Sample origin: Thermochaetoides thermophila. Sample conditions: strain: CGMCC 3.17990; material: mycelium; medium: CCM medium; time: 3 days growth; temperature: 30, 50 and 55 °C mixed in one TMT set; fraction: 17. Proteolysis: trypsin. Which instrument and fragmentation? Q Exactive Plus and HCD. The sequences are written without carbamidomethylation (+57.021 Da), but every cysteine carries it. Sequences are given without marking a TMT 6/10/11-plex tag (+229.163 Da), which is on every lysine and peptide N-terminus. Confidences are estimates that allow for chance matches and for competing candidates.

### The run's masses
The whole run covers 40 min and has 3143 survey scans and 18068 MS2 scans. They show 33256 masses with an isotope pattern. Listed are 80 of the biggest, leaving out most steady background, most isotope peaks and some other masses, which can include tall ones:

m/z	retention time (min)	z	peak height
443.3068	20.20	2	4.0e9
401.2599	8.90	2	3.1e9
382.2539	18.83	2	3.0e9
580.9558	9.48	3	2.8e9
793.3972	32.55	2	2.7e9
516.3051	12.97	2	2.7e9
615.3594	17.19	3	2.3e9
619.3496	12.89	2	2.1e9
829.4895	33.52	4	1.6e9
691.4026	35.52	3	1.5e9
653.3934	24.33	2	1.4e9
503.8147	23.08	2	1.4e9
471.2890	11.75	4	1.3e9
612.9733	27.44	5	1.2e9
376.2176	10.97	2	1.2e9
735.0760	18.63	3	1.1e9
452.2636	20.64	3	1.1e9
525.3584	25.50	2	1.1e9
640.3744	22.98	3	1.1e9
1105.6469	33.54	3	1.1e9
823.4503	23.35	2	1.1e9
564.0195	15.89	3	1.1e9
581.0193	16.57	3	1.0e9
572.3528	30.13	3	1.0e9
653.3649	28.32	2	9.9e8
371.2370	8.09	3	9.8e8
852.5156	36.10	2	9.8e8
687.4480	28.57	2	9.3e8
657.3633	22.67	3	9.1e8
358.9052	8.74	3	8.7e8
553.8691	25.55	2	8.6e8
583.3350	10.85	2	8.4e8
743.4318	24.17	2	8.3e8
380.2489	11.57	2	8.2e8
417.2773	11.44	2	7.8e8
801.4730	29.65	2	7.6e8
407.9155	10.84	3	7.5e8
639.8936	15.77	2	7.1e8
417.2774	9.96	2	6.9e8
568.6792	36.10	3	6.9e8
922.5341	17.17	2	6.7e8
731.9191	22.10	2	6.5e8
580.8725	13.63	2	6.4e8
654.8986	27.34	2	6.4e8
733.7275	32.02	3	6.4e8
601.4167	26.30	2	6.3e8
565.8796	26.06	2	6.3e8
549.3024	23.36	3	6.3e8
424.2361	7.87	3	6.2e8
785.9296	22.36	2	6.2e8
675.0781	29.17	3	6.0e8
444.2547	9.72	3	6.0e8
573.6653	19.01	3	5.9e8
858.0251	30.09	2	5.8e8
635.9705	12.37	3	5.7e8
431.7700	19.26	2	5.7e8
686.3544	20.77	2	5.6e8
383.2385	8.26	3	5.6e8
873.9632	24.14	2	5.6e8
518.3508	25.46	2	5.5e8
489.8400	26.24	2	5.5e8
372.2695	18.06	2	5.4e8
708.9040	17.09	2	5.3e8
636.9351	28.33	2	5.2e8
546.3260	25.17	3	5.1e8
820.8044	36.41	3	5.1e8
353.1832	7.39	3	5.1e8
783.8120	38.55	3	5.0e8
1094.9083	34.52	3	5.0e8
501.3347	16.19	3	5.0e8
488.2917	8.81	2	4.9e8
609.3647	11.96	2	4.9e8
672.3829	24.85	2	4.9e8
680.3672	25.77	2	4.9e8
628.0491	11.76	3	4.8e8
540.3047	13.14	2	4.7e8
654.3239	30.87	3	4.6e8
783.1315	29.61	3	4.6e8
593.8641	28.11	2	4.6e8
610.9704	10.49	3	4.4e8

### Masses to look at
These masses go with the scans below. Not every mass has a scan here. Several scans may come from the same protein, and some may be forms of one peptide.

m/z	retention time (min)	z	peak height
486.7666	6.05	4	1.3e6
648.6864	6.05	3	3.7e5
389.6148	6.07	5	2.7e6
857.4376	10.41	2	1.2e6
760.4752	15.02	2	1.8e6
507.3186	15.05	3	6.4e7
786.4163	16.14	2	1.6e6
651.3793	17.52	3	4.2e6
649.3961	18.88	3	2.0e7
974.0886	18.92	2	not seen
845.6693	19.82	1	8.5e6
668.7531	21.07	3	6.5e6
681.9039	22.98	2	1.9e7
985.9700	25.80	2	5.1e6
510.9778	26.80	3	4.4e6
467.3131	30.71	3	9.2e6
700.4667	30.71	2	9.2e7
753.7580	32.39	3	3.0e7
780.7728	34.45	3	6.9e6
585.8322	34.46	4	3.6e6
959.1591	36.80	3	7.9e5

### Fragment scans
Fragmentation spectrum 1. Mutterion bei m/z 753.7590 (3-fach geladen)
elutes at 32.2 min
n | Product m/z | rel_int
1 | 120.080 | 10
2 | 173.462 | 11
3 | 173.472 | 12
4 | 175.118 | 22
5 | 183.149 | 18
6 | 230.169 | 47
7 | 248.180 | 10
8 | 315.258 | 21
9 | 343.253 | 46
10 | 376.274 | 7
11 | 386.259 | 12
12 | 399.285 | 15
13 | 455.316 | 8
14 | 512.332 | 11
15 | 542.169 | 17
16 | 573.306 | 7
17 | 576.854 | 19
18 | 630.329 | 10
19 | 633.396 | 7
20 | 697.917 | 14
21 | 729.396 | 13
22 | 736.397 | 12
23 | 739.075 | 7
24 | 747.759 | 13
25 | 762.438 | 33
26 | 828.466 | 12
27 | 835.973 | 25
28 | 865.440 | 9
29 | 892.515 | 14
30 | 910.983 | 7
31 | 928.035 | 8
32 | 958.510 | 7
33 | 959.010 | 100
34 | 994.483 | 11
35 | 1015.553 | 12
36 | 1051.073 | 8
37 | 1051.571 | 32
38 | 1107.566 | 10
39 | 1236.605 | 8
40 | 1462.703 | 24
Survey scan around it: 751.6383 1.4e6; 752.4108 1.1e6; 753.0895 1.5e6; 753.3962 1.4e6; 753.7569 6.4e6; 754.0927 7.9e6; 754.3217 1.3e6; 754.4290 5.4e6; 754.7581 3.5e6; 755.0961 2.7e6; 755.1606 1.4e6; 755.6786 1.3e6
Peak identities: 175.118 -> y1 | 736.397 -> y6 | 865.440 -> y7 | 994.483 -> y8 | 1107.566 -> y9 | 1236.605 -> y10 | 1462.703 -> y12 | 959.010 -> y14(2+) | 343.253 -> b1 | 399.285 -> b3(2+) | 512.332 -> b5(2+) | 576.854 -> b6(2+) | 633.396 -> b7(2+) | 697.917 -> b8(2+) | 762.438 -> b9(2+) | 835.973 -> b10(2+) | 892.515 -> b11(2+) | 928.035 -> b12(2+) | 315.258 -> a1 | 747.759 -> precursor-18(3+) | 455.316 -> internal PK | 120.080 -> imm F | 230.169 -> whole tag
Shortlist:
  LPKPEEIEEFLATER | confident

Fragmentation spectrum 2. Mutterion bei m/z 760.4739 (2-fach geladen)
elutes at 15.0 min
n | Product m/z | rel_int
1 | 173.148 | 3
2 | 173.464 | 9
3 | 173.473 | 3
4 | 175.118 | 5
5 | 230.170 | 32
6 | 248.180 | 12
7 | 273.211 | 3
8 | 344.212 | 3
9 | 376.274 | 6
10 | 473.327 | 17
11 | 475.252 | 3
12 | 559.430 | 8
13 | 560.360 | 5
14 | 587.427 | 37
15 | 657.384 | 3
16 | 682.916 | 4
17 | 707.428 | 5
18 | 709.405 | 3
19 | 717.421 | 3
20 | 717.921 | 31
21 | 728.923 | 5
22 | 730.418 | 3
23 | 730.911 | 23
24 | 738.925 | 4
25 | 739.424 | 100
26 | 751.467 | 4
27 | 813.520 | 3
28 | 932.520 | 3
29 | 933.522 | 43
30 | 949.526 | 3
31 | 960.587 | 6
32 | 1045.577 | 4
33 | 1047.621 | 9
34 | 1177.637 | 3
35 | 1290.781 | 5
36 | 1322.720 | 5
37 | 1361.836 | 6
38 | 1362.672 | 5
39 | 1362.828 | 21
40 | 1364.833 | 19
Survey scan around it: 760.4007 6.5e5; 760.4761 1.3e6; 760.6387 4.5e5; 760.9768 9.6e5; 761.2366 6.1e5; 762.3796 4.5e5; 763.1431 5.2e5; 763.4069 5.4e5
Peak identities: 376.274 -> y1 | 473.327 -> y2 | 560.360 -> y3 | 707.428 -> y4 | 933.522 -> y6 | 587.427 -> b1 | 813.520 -> b3 | 960.587 -> b4 | 1047.621 -> b5 | 559.430 -> a1 | 751.467 -> precursor-18(2+) | 230.170 -> whole tag
Shortlist:
  KPEFSPK | confident

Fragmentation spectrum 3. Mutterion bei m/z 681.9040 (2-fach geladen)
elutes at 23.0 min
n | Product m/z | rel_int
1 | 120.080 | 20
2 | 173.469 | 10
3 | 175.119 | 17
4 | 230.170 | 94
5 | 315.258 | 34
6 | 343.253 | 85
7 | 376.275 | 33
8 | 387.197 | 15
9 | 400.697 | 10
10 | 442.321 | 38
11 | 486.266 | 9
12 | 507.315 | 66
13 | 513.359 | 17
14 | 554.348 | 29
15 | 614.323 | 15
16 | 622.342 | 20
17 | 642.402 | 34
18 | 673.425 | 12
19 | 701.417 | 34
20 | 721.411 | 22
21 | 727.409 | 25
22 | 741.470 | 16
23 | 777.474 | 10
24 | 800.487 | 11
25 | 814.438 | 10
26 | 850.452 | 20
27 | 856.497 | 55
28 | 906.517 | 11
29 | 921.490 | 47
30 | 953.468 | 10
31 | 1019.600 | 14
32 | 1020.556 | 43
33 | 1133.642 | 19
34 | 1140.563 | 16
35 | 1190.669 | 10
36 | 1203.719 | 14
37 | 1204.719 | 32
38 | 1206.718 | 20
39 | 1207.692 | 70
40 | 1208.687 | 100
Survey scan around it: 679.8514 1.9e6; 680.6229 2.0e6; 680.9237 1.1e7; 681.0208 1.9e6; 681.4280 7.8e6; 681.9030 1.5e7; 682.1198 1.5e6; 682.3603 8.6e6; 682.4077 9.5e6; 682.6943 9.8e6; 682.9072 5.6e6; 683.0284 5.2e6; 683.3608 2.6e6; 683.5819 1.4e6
Peak identities: 376.275 -> y1 | 507.315 -> y2 | 622.342 -> y3 | 721.411 -> y4 | 850.452 -> y5 | 921.490 -> y6 | 1020.556 -> y7 | 343.253 -> b1 | 442.321 -> b2 | 513.359 -> b3 | 642.402 -> b4 | 741.470 -> b5 | 856.497 -> b6 | 315.258 -> a1 | 230.170 -> whole tag
Shortlist:
  LVAEVDMK | confident

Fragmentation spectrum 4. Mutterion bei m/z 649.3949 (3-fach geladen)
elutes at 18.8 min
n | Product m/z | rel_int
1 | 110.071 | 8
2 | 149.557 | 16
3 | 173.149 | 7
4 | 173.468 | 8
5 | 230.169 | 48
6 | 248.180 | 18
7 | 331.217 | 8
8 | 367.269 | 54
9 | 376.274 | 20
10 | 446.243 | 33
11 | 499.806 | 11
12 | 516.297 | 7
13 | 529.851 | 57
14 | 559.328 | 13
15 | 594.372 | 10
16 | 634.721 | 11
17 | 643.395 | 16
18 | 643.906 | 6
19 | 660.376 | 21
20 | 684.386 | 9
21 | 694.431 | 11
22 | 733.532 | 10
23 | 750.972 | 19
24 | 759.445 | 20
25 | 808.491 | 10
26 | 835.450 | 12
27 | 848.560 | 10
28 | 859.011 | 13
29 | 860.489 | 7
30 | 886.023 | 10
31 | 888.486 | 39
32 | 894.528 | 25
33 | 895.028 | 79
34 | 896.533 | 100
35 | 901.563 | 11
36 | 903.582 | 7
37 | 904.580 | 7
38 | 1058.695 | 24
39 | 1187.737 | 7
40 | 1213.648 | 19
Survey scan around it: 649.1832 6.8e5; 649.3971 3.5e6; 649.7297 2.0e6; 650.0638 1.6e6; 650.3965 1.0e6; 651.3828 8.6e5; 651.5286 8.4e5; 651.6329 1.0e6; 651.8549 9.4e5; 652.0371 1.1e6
Peak identities: 376.274 -> y1 | 733.532 -> y2 | 367.269 -> y2(2+) | 848.560 -> y3 | 1058.695 -> y5 | 529.851 -> y5(2+) | 1187.737 -> y6 | 594.372 -> y6(2+) | 643.906 -> y7(2+) | 694.431 -> y8(2+) | 750.972 -> y9(2+) | 808.491 -> y10(2+) | 331.217 -> b1 | 446.243 -> b2 | 559.328 -> b3 | 660.376 -> b4 | 759.445 -> b5 | 888.486 -> b6 | 1213.648 -> b9 | 860.489 -> a6 | 643.395 -> precursor-18(3+) | 230.169 -> whole tag
Shortlist:
  TDLTVEPIDKK | confident

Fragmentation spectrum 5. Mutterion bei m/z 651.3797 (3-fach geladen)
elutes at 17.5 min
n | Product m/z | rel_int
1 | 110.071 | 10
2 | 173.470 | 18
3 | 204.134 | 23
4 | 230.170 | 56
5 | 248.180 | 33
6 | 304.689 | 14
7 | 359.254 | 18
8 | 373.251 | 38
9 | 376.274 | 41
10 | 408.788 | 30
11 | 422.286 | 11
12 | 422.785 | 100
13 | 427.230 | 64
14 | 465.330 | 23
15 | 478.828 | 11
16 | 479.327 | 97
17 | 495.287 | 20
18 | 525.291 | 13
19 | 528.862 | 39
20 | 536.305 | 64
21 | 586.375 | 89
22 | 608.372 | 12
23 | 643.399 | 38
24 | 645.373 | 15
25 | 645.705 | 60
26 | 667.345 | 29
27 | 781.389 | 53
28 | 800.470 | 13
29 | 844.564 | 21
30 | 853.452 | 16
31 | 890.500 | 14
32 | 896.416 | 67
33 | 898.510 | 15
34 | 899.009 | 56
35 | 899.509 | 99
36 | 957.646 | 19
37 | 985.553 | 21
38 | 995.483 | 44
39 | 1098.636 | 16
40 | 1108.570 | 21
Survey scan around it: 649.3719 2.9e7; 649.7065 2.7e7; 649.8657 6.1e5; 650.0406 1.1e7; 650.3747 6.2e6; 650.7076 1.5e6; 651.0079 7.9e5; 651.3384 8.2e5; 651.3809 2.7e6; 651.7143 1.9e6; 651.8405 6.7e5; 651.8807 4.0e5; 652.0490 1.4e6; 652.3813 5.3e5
Peak identities: 376.274 -> y1 | 536.305 -> y2 | 667.345 -> y3 | 781.389 -> y4 | 896.416 -> y5 | 995.483 -> y6 | 1108.570 -> y7 | 373.251 -> b3(2+) | 844.564 -> b4 | 422.785 -> b4(2+) | 957.646 -> b5 | 479.327 -> b5(2+) | 528.862 -> b6(2+) | 586.375 -> b7(2+) | 643.399 -> b8(2+) | 645.373 -> precursor-18(3+) | 645.705 -> precursor-17(3+) | 230.170 -> whole tag
Shortlist:
  KSAVIVDNMCK | confident

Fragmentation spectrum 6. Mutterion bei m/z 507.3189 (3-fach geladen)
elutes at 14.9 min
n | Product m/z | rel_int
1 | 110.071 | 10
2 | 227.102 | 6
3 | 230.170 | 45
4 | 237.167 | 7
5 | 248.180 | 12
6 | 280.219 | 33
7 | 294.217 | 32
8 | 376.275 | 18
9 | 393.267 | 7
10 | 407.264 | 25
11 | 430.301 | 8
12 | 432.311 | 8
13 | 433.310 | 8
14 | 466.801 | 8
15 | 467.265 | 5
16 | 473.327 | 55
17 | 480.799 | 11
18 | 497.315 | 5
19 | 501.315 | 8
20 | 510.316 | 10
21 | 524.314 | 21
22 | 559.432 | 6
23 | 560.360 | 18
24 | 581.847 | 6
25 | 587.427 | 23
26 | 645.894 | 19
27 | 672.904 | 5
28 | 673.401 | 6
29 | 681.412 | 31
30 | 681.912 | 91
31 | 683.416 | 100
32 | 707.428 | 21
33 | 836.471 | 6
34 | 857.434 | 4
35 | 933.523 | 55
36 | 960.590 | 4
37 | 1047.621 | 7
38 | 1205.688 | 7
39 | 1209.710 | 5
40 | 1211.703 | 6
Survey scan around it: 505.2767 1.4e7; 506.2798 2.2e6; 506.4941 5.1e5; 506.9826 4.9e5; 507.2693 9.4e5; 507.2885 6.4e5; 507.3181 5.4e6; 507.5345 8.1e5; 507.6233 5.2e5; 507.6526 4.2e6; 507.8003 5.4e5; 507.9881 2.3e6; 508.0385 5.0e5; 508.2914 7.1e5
The same neutral mass as scan 2, at another charge and at about the same time. The peaks in common include scan 2's b1, b4, b5, y1, y2, y3, y4 and y6.
Peak identities: 376.275 -> y1 | 473.327 -> y2 | 237.167 -> y2(2+) | 560.360 -> y3 | 707.428 -> y4 | 836.471 -> y5 | 933.523 -> y6 | 467.265 -> y6(2+) | 587.427 -> b1 | 294.217 -> b1(2+) | 407.264 -> b3(2+) | 960.590 -> b4 | 480.799 -> b4(2+) | 1047.621 -> b5 | 524.314 -> b5(2+) | 559.432 -> a1 | 501.315 -> precursor-18(3+) | 227.102 -> internal PE | 230.170 -> whole tag
Shortlist:
  KPEFSPK | confident

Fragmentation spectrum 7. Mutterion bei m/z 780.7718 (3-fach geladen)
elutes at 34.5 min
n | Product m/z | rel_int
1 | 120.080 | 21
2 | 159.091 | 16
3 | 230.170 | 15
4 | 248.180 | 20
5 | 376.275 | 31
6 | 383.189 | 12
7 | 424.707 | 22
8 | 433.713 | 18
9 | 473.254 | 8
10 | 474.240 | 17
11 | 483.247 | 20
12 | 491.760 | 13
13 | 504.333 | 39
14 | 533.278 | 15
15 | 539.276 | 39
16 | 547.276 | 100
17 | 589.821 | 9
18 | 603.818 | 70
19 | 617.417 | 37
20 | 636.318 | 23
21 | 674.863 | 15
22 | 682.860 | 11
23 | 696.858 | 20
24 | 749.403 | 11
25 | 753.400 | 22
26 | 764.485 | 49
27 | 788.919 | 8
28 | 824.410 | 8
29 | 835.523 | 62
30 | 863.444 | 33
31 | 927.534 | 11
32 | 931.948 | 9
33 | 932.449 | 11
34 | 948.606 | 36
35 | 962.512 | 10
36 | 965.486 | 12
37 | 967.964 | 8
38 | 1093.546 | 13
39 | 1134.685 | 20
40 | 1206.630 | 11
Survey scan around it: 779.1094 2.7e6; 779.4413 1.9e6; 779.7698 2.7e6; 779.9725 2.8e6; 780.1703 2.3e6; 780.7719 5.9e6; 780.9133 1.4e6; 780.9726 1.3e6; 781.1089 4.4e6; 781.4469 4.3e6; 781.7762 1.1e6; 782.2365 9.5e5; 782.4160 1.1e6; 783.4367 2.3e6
Peak identities: 376.275 -> y1 | 504.333 -> y2 | 617.417 -> y3 | 764.485 -> y4 | 835.523 -> y5 | 948.606 -> y6 | 1134.685 -> y7 | 539.276 -> b3 | 383.189 -> b5(2+) | 433.713 -> b6(2+) | 965.486 -> b7 | 483.247 -> b7(2+) | 1093.546 -> b8 | 547.276 -> b8(2+) | 1206.630 -> b9 | 603.818 -> b9(2+) | 696.858 -> b10(2+) | 753.400 -> b11(2+) | 788.919 -> b12(2+) | 424.707 -> b6-18(2+) | 474.240 -> b7-18(2+) | 120.080 -> imm F | 159.091 -> imm W | 230.170 -> whole tag
Shortlist:
  DGHPETVQLWLAFLQK | confident

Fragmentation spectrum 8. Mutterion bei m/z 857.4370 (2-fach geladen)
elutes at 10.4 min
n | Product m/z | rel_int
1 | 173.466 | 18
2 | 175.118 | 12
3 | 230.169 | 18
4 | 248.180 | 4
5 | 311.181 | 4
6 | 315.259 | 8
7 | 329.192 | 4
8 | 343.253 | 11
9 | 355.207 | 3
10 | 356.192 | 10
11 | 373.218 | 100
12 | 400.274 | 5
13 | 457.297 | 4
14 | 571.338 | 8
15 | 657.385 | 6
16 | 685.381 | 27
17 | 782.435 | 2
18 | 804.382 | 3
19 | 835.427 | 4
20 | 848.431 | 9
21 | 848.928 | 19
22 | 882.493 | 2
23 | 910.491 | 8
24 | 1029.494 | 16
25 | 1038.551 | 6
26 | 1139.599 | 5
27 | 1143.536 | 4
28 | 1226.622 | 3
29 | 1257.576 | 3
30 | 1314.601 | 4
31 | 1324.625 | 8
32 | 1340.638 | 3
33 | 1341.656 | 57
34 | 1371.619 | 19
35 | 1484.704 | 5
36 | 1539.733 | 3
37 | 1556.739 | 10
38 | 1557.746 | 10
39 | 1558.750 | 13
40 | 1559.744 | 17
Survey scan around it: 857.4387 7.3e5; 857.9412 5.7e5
Peak identities: 175.118 -> y1 | 373.218 -> y3 | 804.382 -> y7 | 1029.494 -> y9 | 1143.536 -> y10 | 1257.576 -> y11 | 1314.601 -> y12 | 1371.619 -> y13 | 343.253 -> b1 | 400.274 -> b2 | 457.297 -> b3 | 571.338 -> b4 | 685.381 -> b5 | 782.435 -> b6 | 910.491 -> b7 | 1038.551 -> b8 | 1139.599 -> b9 | 1226.622 -> b10 | 1341.656 -> b11 | 355.207 -> y3-18 | 356.192 -> y3-17 | 1324.625 -> b11-17 | 315.259 -> a1 | 657.385 -> a5 | 882.493 -> a7 | 848.431 -> precursor-18(2+) | 848.928 -> precursor-17(2+) | 230.169 -> whole tag
Shortlist:
  LGGNNPQQTSDPTR | confident

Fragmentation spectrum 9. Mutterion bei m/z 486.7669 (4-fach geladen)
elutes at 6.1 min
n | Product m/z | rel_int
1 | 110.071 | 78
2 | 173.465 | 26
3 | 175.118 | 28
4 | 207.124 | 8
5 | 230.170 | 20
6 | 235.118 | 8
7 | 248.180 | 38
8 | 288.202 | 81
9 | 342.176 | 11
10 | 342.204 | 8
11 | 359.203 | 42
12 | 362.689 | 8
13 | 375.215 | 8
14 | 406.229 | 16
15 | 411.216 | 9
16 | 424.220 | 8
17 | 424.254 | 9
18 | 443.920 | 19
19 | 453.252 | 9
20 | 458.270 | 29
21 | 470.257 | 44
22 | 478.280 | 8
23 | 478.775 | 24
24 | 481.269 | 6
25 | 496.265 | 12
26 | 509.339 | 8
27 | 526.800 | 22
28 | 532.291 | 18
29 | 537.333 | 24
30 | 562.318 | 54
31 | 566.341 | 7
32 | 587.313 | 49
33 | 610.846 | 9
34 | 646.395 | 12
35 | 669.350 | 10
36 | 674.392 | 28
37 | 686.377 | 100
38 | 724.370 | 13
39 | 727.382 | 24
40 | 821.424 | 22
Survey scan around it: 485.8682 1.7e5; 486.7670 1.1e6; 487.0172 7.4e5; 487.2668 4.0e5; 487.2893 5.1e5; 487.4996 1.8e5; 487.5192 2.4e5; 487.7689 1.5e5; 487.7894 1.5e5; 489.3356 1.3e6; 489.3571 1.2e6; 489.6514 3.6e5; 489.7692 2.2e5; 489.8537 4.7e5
Peak identities: 175.118 -> y1 | 359.203 -> y3 | 458.270 -> y4 | 587.313 -> y5 | 724.370 -> y6 | 362.689 -> y6(2+) | 821.424 -> y7 | 411.216 -> y7(2+) | 424.254 -> b2 | 537.333 -> b3 | 674.392 -> b4 | 406.229 -> b5(2+) | 470.257 -> b6(2+) | 526.800 -> b7(2+) | 562.318 -> b8(2+) | 375.215 -> b8(3+) | 610.846 -> b9(2+) | 453.252 -> b10(3+) | 496.265 -> b11(3+) | 342.176 -> y3-17 | 509.339 -> a3 | 646.395 -> a4 | 207.124 -> internal PH-28 | 235.118 -> internal PH | 110.071 -> imm H | 230.170 -> whole tag
Shortlist:
  HGLHHQLAPHEVPSR | confident

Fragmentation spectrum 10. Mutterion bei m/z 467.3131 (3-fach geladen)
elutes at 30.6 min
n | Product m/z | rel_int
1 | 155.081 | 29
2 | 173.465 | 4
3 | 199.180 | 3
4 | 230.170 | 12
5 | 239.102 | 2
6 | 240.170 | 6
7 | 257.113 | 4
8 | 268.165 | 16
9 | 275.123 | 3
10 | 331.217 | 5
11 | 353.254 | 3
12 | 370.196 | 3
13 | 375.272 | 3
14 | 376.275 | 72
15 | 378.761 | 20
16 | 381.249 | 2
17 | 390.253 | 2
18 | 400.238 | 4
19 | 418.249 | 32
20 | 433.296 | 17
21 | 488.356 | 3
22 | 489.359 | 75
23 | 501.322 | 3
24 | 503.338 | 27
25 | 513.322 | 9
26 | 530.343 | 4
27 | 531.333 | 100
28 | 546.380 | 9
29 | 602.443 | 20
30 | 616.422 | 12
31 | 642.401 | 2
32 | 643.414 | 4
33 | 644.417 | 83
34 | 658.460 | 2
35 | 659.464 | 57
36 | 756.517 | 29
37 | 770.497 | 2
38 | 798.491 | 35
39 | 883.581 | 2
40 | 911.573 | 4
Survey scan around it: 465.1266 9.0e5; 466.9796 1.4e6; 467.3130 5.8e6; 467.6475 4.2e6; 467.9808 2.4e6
Peak identities: 376.275 -> y1 | 489.359 -> y2 | 602.443 -> y3 | 659.464 -> y4 | 756.517 -> y5 | 378.761 -> y5(2+) | 331.217 -> b1 | 418.249 -> b2 | 531.333 -> b3 | 644.417 -> b4 | 798.491 -> b6 | 911.573 -> b7 | 400.238 -> b2-18 | 513.322 -> b3-18 | 390.253 -> a2 | 503.338 -> a3 | 616.422 -> a4 | 770.497 -> a6 | 883.581 -> a7 | 155.081 -> internal PG | 268.165 -> internal LPG | 381.249 -> internal LLPG | 230.170 -> whole tag
Shortlist:
  TSLLPGLLK | confident

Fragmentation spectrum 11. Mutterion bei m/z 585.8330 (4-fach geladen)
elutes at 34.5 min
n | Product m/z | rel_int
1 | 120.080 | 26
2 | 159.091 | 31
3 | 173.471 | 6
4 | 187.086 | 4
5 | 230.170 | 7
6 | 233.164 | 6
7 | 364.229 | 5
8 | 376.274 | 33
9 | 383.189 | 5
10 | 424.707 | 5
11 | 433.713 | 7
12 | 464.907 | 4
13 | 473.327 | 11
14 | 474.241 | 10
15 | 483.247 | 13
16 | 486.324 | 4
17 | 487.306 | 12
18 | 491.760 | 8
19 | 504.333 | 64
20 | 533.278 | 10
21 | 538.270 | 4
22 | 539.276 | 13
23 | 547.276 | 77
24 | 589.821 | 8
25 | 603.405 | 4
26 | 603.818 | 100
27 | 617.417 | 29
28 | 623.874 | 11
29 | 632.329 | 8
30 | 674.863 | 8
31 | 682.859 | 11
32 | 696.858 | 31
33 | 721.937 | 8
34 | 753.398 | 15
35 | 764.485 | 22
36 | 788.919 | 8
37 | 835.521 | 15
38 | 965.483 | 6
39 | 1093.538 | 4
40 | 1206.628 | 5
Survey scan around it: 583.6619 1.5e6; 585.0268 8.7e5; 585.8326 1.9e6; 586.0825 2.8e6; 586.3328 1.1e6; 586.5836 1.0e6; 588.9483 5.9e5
The same neutral mass as scan 7, in a different charge state and at about the same time. Recurring here: scan 7's b10(2+), b11(2+), b12(2+), y1, y2, y3, y4 and y5.
Peak identities: 376.274 -> y1 | 504.333 -> y2 | 617.417 -> y3 | 764.485 -> y4 | 835.521 -> y5 | 539.276 -> b3 | 383.189 -> b5(2+) | 433.713 -> b6(2+) | 965.483 -> b7 | 483.247 -> b7(2+) | 1093.538 -> b8 | 547.276 -> b8(2+) | 1206.628 -> b9 | 603.818 -> b9(2+) | 696.858 -> b10(2+) | 753.398 -> b11(2+) | 788.919 -> b12(2+) | 486.324 -> y2-18 | 487.306 -> y2-17 | 424.707 -> b6-18(2+) | 474.241 -> b7-18(2+) | 538.270 -> b8-18(2+) | 120.080 -> imm F | 159.091 -> imm W | 230.170 -> whole tag
Shortlist:
  DGHPETVQLWLAFLQK | confident

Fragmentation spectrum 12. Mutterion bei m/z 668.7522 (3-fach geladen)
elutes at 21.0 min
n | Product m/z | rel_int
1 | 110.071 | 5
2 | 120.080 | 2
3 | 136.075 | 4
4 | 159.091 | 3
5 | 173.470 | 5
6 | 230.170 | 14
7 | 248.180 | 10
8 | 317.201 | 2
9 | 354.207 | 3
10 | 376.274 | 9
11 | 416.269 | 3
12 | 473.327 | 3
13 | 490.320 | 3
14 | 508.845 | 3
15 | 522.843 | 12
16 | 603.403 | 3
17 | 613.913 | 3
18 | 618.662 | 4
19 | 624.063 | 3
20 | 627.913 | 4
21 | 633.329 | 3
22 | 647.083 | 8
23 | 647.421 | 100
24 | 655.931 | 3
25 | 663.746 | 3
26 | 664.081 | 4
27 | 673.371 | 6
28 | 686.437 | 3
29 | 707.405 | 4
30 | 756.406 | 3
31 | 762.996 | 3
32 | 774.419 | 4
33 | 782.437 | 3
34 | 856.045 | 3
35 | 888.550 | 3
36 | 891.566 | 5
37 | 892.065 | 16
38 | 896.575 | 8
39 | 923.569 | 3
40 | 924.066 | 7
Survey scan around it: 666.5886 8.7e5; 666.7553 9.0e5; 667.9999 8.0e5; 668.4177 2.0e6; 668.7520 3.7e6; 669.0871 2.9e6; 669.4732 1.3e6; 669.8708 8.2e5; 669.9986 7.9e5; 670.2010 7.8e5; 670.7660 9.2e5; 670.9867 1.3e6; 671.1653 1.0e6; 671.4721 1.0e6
Peak identities: 376.274 -> y1 | 490.320 -> y2 | 603.403 -> y3 | 317.201 -> b1 | 416.269 -> b2 | 522.843 -> b6(2+) | 627.913 -> b8(2+) | 686.437 -> y4-64 | 896.575 -> y6-64 | 647.421 -> precursor-64(3+) | 230.170 -> whole tag
Shortlist:
  SVTIGKPLM[Oxidation]INK | probable

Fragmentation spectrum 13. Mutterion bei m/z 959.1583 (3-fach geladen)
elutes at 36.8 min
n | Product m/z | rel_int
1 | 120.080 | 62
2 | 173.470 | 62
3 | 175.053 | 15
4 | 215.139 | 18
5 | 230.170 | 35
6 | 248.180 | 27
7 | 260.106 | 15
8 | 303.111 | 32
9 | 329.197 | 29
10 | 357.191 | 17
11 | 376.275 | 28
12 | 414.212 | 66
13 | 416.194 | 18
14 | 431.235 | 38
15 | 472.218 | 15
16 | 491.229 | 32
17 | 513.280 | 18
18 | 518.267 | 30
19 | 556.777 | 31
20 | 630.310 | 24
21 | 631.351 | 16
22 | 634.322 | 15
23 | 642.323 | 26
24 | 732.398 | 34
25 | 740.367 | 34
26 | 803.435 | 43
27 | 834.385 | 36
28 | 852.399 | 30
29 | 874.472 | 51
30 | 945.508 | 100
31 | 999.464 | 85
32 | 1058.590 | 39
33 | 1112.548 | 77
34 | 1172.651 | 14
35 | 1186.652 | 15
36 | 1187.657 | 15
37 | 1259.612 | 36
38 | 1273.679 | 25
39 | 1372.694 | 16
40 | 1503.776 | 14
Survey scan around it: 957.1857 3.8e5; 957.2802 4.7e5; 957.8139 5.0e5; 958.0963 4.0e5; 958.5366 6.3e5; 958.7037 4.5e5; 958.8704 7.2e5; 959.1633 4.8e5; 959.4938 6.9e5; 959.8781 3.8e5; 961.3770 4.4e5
Peak identities: 431.235 -> y3 | 518.267 -> y4 | 631.351 -> y5 | 732.398 -> y6 | 803.435 -> y7 | 874.472 -> y8 | 945.508 -> y9 | 1058.590 -> y10 | 1186.652 -> y11 | 1273.679 -> y12 | 1503.776 -> y14 | 634.322 -> b4 | 852.399 -> b6 | 999.464 -> b7 | 1112.548 -> b8 | 1259.612 -> b9 | 1372.694 -> b10 | 414.212 -> y3-17 | 834.385 -> b6-18 | 215.139 -> internal LT | 120.080 -> imm F | 230.170 -> whole tag | 1187.657 -> y11+i
Shortlist:
  DTSTMSFIFLTESQIAAATLSQQR | confident

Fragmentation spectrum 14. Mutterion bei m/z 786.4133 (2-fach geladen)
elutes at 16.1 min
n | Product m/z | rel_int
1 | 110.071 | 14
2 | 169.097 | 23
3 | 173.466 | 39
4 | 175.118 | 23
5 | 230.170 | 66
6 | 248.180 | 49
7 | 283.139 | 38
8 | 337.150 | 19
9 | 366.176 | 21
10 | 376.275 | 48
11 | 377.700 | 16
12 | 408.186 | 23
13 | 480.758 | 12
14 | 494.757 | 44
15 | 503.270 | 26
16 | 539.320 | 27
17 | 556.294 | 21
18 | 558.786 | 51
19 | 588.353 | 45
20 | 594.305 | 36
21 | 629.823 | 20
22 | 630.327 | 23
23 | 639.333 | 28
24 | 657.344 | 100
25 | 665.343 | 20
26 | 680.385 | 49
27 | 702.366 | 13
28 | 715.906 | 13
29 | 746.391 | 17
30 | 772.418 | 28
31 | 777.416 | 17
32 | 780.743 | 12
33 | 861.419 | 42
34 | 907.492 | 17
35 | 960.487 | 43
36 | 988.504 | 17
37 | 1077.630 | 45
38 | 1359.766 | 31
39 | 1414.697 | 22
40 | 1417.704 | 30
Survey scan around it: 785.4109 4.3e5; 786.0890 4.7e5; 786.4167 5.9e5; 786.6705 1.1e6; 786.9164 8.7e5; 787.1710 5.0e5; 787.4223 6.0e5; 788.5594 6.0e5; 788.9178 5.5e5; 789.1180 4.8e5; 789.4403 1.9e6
Peak identities: 175.118 -> y1 | 777.416 -> precursor-18(2+) | 230.170 -> whole tag
Shortlist:
  SQSLSSTAATSFR | possible

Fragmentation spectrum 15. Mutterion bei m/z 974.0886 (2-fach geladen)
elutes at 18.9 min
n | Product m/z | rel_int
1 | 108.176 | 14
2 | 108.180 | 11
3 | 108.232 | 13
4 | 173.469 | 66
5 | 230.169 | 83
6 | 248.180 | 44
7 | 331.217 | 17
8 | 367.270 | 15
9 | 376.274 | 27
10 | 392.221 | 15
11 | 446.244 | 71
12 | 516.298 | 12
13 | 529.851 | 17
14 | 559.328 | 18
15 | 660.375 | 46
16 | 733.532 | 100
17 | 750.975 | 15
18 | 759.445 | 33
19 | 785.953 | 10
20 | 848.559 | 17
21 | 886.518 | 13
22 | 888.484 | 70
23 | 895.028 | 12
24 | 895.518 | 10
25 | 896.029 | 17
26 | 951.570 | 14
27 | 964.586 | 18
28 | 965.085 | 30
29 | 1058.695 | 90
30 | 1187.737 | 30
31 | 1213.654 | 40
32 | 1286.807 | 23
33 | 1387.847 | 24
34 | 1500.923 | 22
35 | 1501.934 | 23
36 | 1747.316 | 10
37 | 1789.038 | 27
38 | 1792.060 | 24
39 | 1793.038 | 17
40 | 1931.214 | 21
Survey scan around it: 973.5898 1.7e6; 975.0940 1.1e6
Peak identities: 376.274 -> y1 | 733.532 -> y2 | 848.559 -> y3 | 1058.695 -> y5 | 529.851 -> y5(2+) | 1187.737 -> y6 | 1286.807 -> y7 | 1387.847 -> y8 | 1500.923 -> y9 | 750.975 -> y9(2+) | 331.217 -> b1 | 446.244 -> b2 | 559.328 -> b3 | 660.375 -> b4 | 759.445 -> b5 | 888.484 -> b6 | 1213.654 -> b9 | 785.953 -> b10(2+) | 964.586 -> precursor-18(2+) | 965.085 -> precursor-17(2+) | 230.169 -> whole tag | 1501.934 -> y9+i
Shortlist:
  TDLTVEPIDKK selected as M+1 | confident

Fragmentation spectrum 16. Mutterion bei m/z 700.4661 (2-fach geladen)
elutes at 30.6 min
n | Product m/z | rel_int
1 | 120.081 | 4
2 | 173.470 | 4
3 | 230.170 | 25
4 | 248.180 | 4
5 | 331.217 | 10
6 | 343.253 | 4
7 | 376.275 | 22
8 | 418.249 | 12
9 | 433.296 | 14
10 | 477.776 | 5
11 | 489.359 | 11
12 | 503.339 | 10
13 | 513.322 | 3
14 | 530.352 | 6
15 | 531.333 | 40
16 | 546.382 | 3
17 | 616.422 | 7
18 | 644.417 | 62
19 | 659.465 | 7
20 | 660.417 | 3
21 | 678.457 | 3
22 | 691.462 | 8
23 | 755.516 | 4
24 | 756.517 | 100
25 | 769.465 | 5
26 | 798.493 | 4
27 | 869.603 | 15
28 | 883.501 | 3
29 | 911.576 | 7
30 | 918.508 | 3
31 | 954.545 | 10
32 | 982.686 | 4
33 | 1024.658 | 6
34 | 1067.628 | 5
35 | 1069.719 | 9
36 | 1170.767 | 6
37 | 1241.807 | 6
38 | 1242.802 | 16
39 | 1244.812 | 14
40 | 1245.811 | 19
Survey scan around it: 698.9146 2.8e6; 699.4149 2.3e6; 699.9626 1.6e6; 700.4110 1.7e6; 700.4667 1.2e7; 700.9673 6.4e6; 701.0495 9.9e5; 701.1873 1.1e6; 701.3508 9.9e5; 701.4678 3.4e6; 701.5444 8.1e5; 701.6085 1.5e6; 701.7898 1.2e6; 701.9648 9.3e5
The same neutral mass as scan 10, in a different charge state and at about the same time. Shared peaks include that scan's b3, b4, b6, b7, y1, y2, y4 and y5.
Peak identities: 376.275 -> y1 | 489.359 -> y2 | 659.465 -> y4 | 756.517 -> y5 | 869.603 -> y6 | 982.686 -> y7 | 1069.719 -> y8 | 331.217 -> b1 | 418.249 -> b2 | 531.333 -> b3 | 644.417 -> b4 | 798.493 -> b6 | 911.576 -> b7 | 1024.658 -> b8 | 513.322 -> b3-18 | 503.339 -> a3 | 616.422 -> a4 | 691.462 -> precursor-18(2+) | 230.170 -> whole tag
Shortlist:
  TSLLPGLLK | confident
Further peaks fit a co-eluting peptide: IPLTDNAIIEENLGK (3+), giving 433.296 -> y2 | 546.382 -> y3 | 769.465 -> b5 | 918.508 -> y6 | 954.545 -> b7 | 1067.628 -> b8

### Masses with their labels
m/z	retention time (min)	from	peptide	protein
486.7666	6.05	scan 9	HGLHHQLAPHEVPSR	S-methyl-5'-thioadenosine phosphorylase (G0S904)
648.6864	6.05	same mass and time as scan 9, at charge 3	HGLHHQLAPHEVPSR	S-methyl-5'-thioadenosine phosphorylase (G0S904)
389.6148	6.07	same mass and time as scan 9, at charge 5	HGLHHQLAPHEVPSR	S-methyl-5'-thioadenosine phosphorylase (G0S904)
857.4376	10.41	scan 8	LGGNNPQQTSDPTR	DNA binding domain with preference for A/T rich regions-like protein (G0SEQ8)
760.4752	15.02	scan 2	KPEFSPK	Small ribosomal subunit protein uS10m (G0S4E2)
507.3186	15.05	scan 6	KPEFSPK	Small ribosomal subunit protein uS10m (G0S4E2)
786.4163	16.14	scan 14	SQSLSSTAATSFR (uncertain)	DNA binding domain with preference for A/T rich regions-like protein (G0SEQ8), if the peptide is right
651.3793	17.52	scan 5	KSAVIVDNMCK	Elongation factor 3 (G0S468)
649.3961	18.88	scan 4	TDLTVEPIDKK	Uncharacterized protein (G0S1T6)
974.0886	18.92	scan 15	TDLTVEPIDKK selected as M+1	Uncharacterized protein (G0S1T6)
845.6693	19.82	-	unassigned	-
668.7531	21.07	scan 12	SVTIGKPLM[Oxidation]INK	phenylalanine--tRNA ligase (G0S5P2)
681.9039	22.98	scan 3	LVAEVDMK	Elongation factor 3 (G0S468)
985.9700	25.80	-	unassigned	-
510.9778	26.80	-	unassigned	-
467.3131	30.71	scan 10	TSLLPGLLK	phenylalanine--tRNA ligase (G0S5P2)
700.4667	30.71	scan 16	TSLLPGLLK	phenylalanine--tRNA ligase (G0S5P2)
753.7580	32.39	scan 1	LPKPEEIEEFLATER	Small ribosomal subunit protein uS10m (G0S4E2)
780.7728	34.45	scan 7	DGHPETVQLWLAFLQK	Small ribosomal subunit protein uS10m (G0S4E2)
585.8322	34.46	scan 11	DGHPETVQLWLAFLQK	Small ribosomal subunit protein uS10m (G0S4E2)
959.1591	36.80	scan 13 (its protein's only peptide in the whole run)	DTSTMSFIFLTESQIAAATLSQQR	Uncharacterized protein (G0SF17) (rests on one peptide)

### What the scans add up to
- Scans 1, 2, 6, 7 and 11: 3 peptides of Small ribosomal subunit protein uS10m (CTHT_0022500, G0S4E2, Chaetomium thermophilum). These scans cover residues 238-253, 301-307 and 315-329 of its 711 residues.
- Scans 3 and 5: 2 peptides of Elongation factor 3 (CTHT_0030910, G0S468, Chaetomium thermophilum). These scans cover residues 278-288 and 871-878 of its 1062 residues.
- Scans 10, 12 and 16: 2 peptides of phenylalanine--tRNA ligase (CTHT_0024970, G0S5P2, Chaetomium thermophilum). These scans cover residues 377-388 and 445-453 of its 604 residues.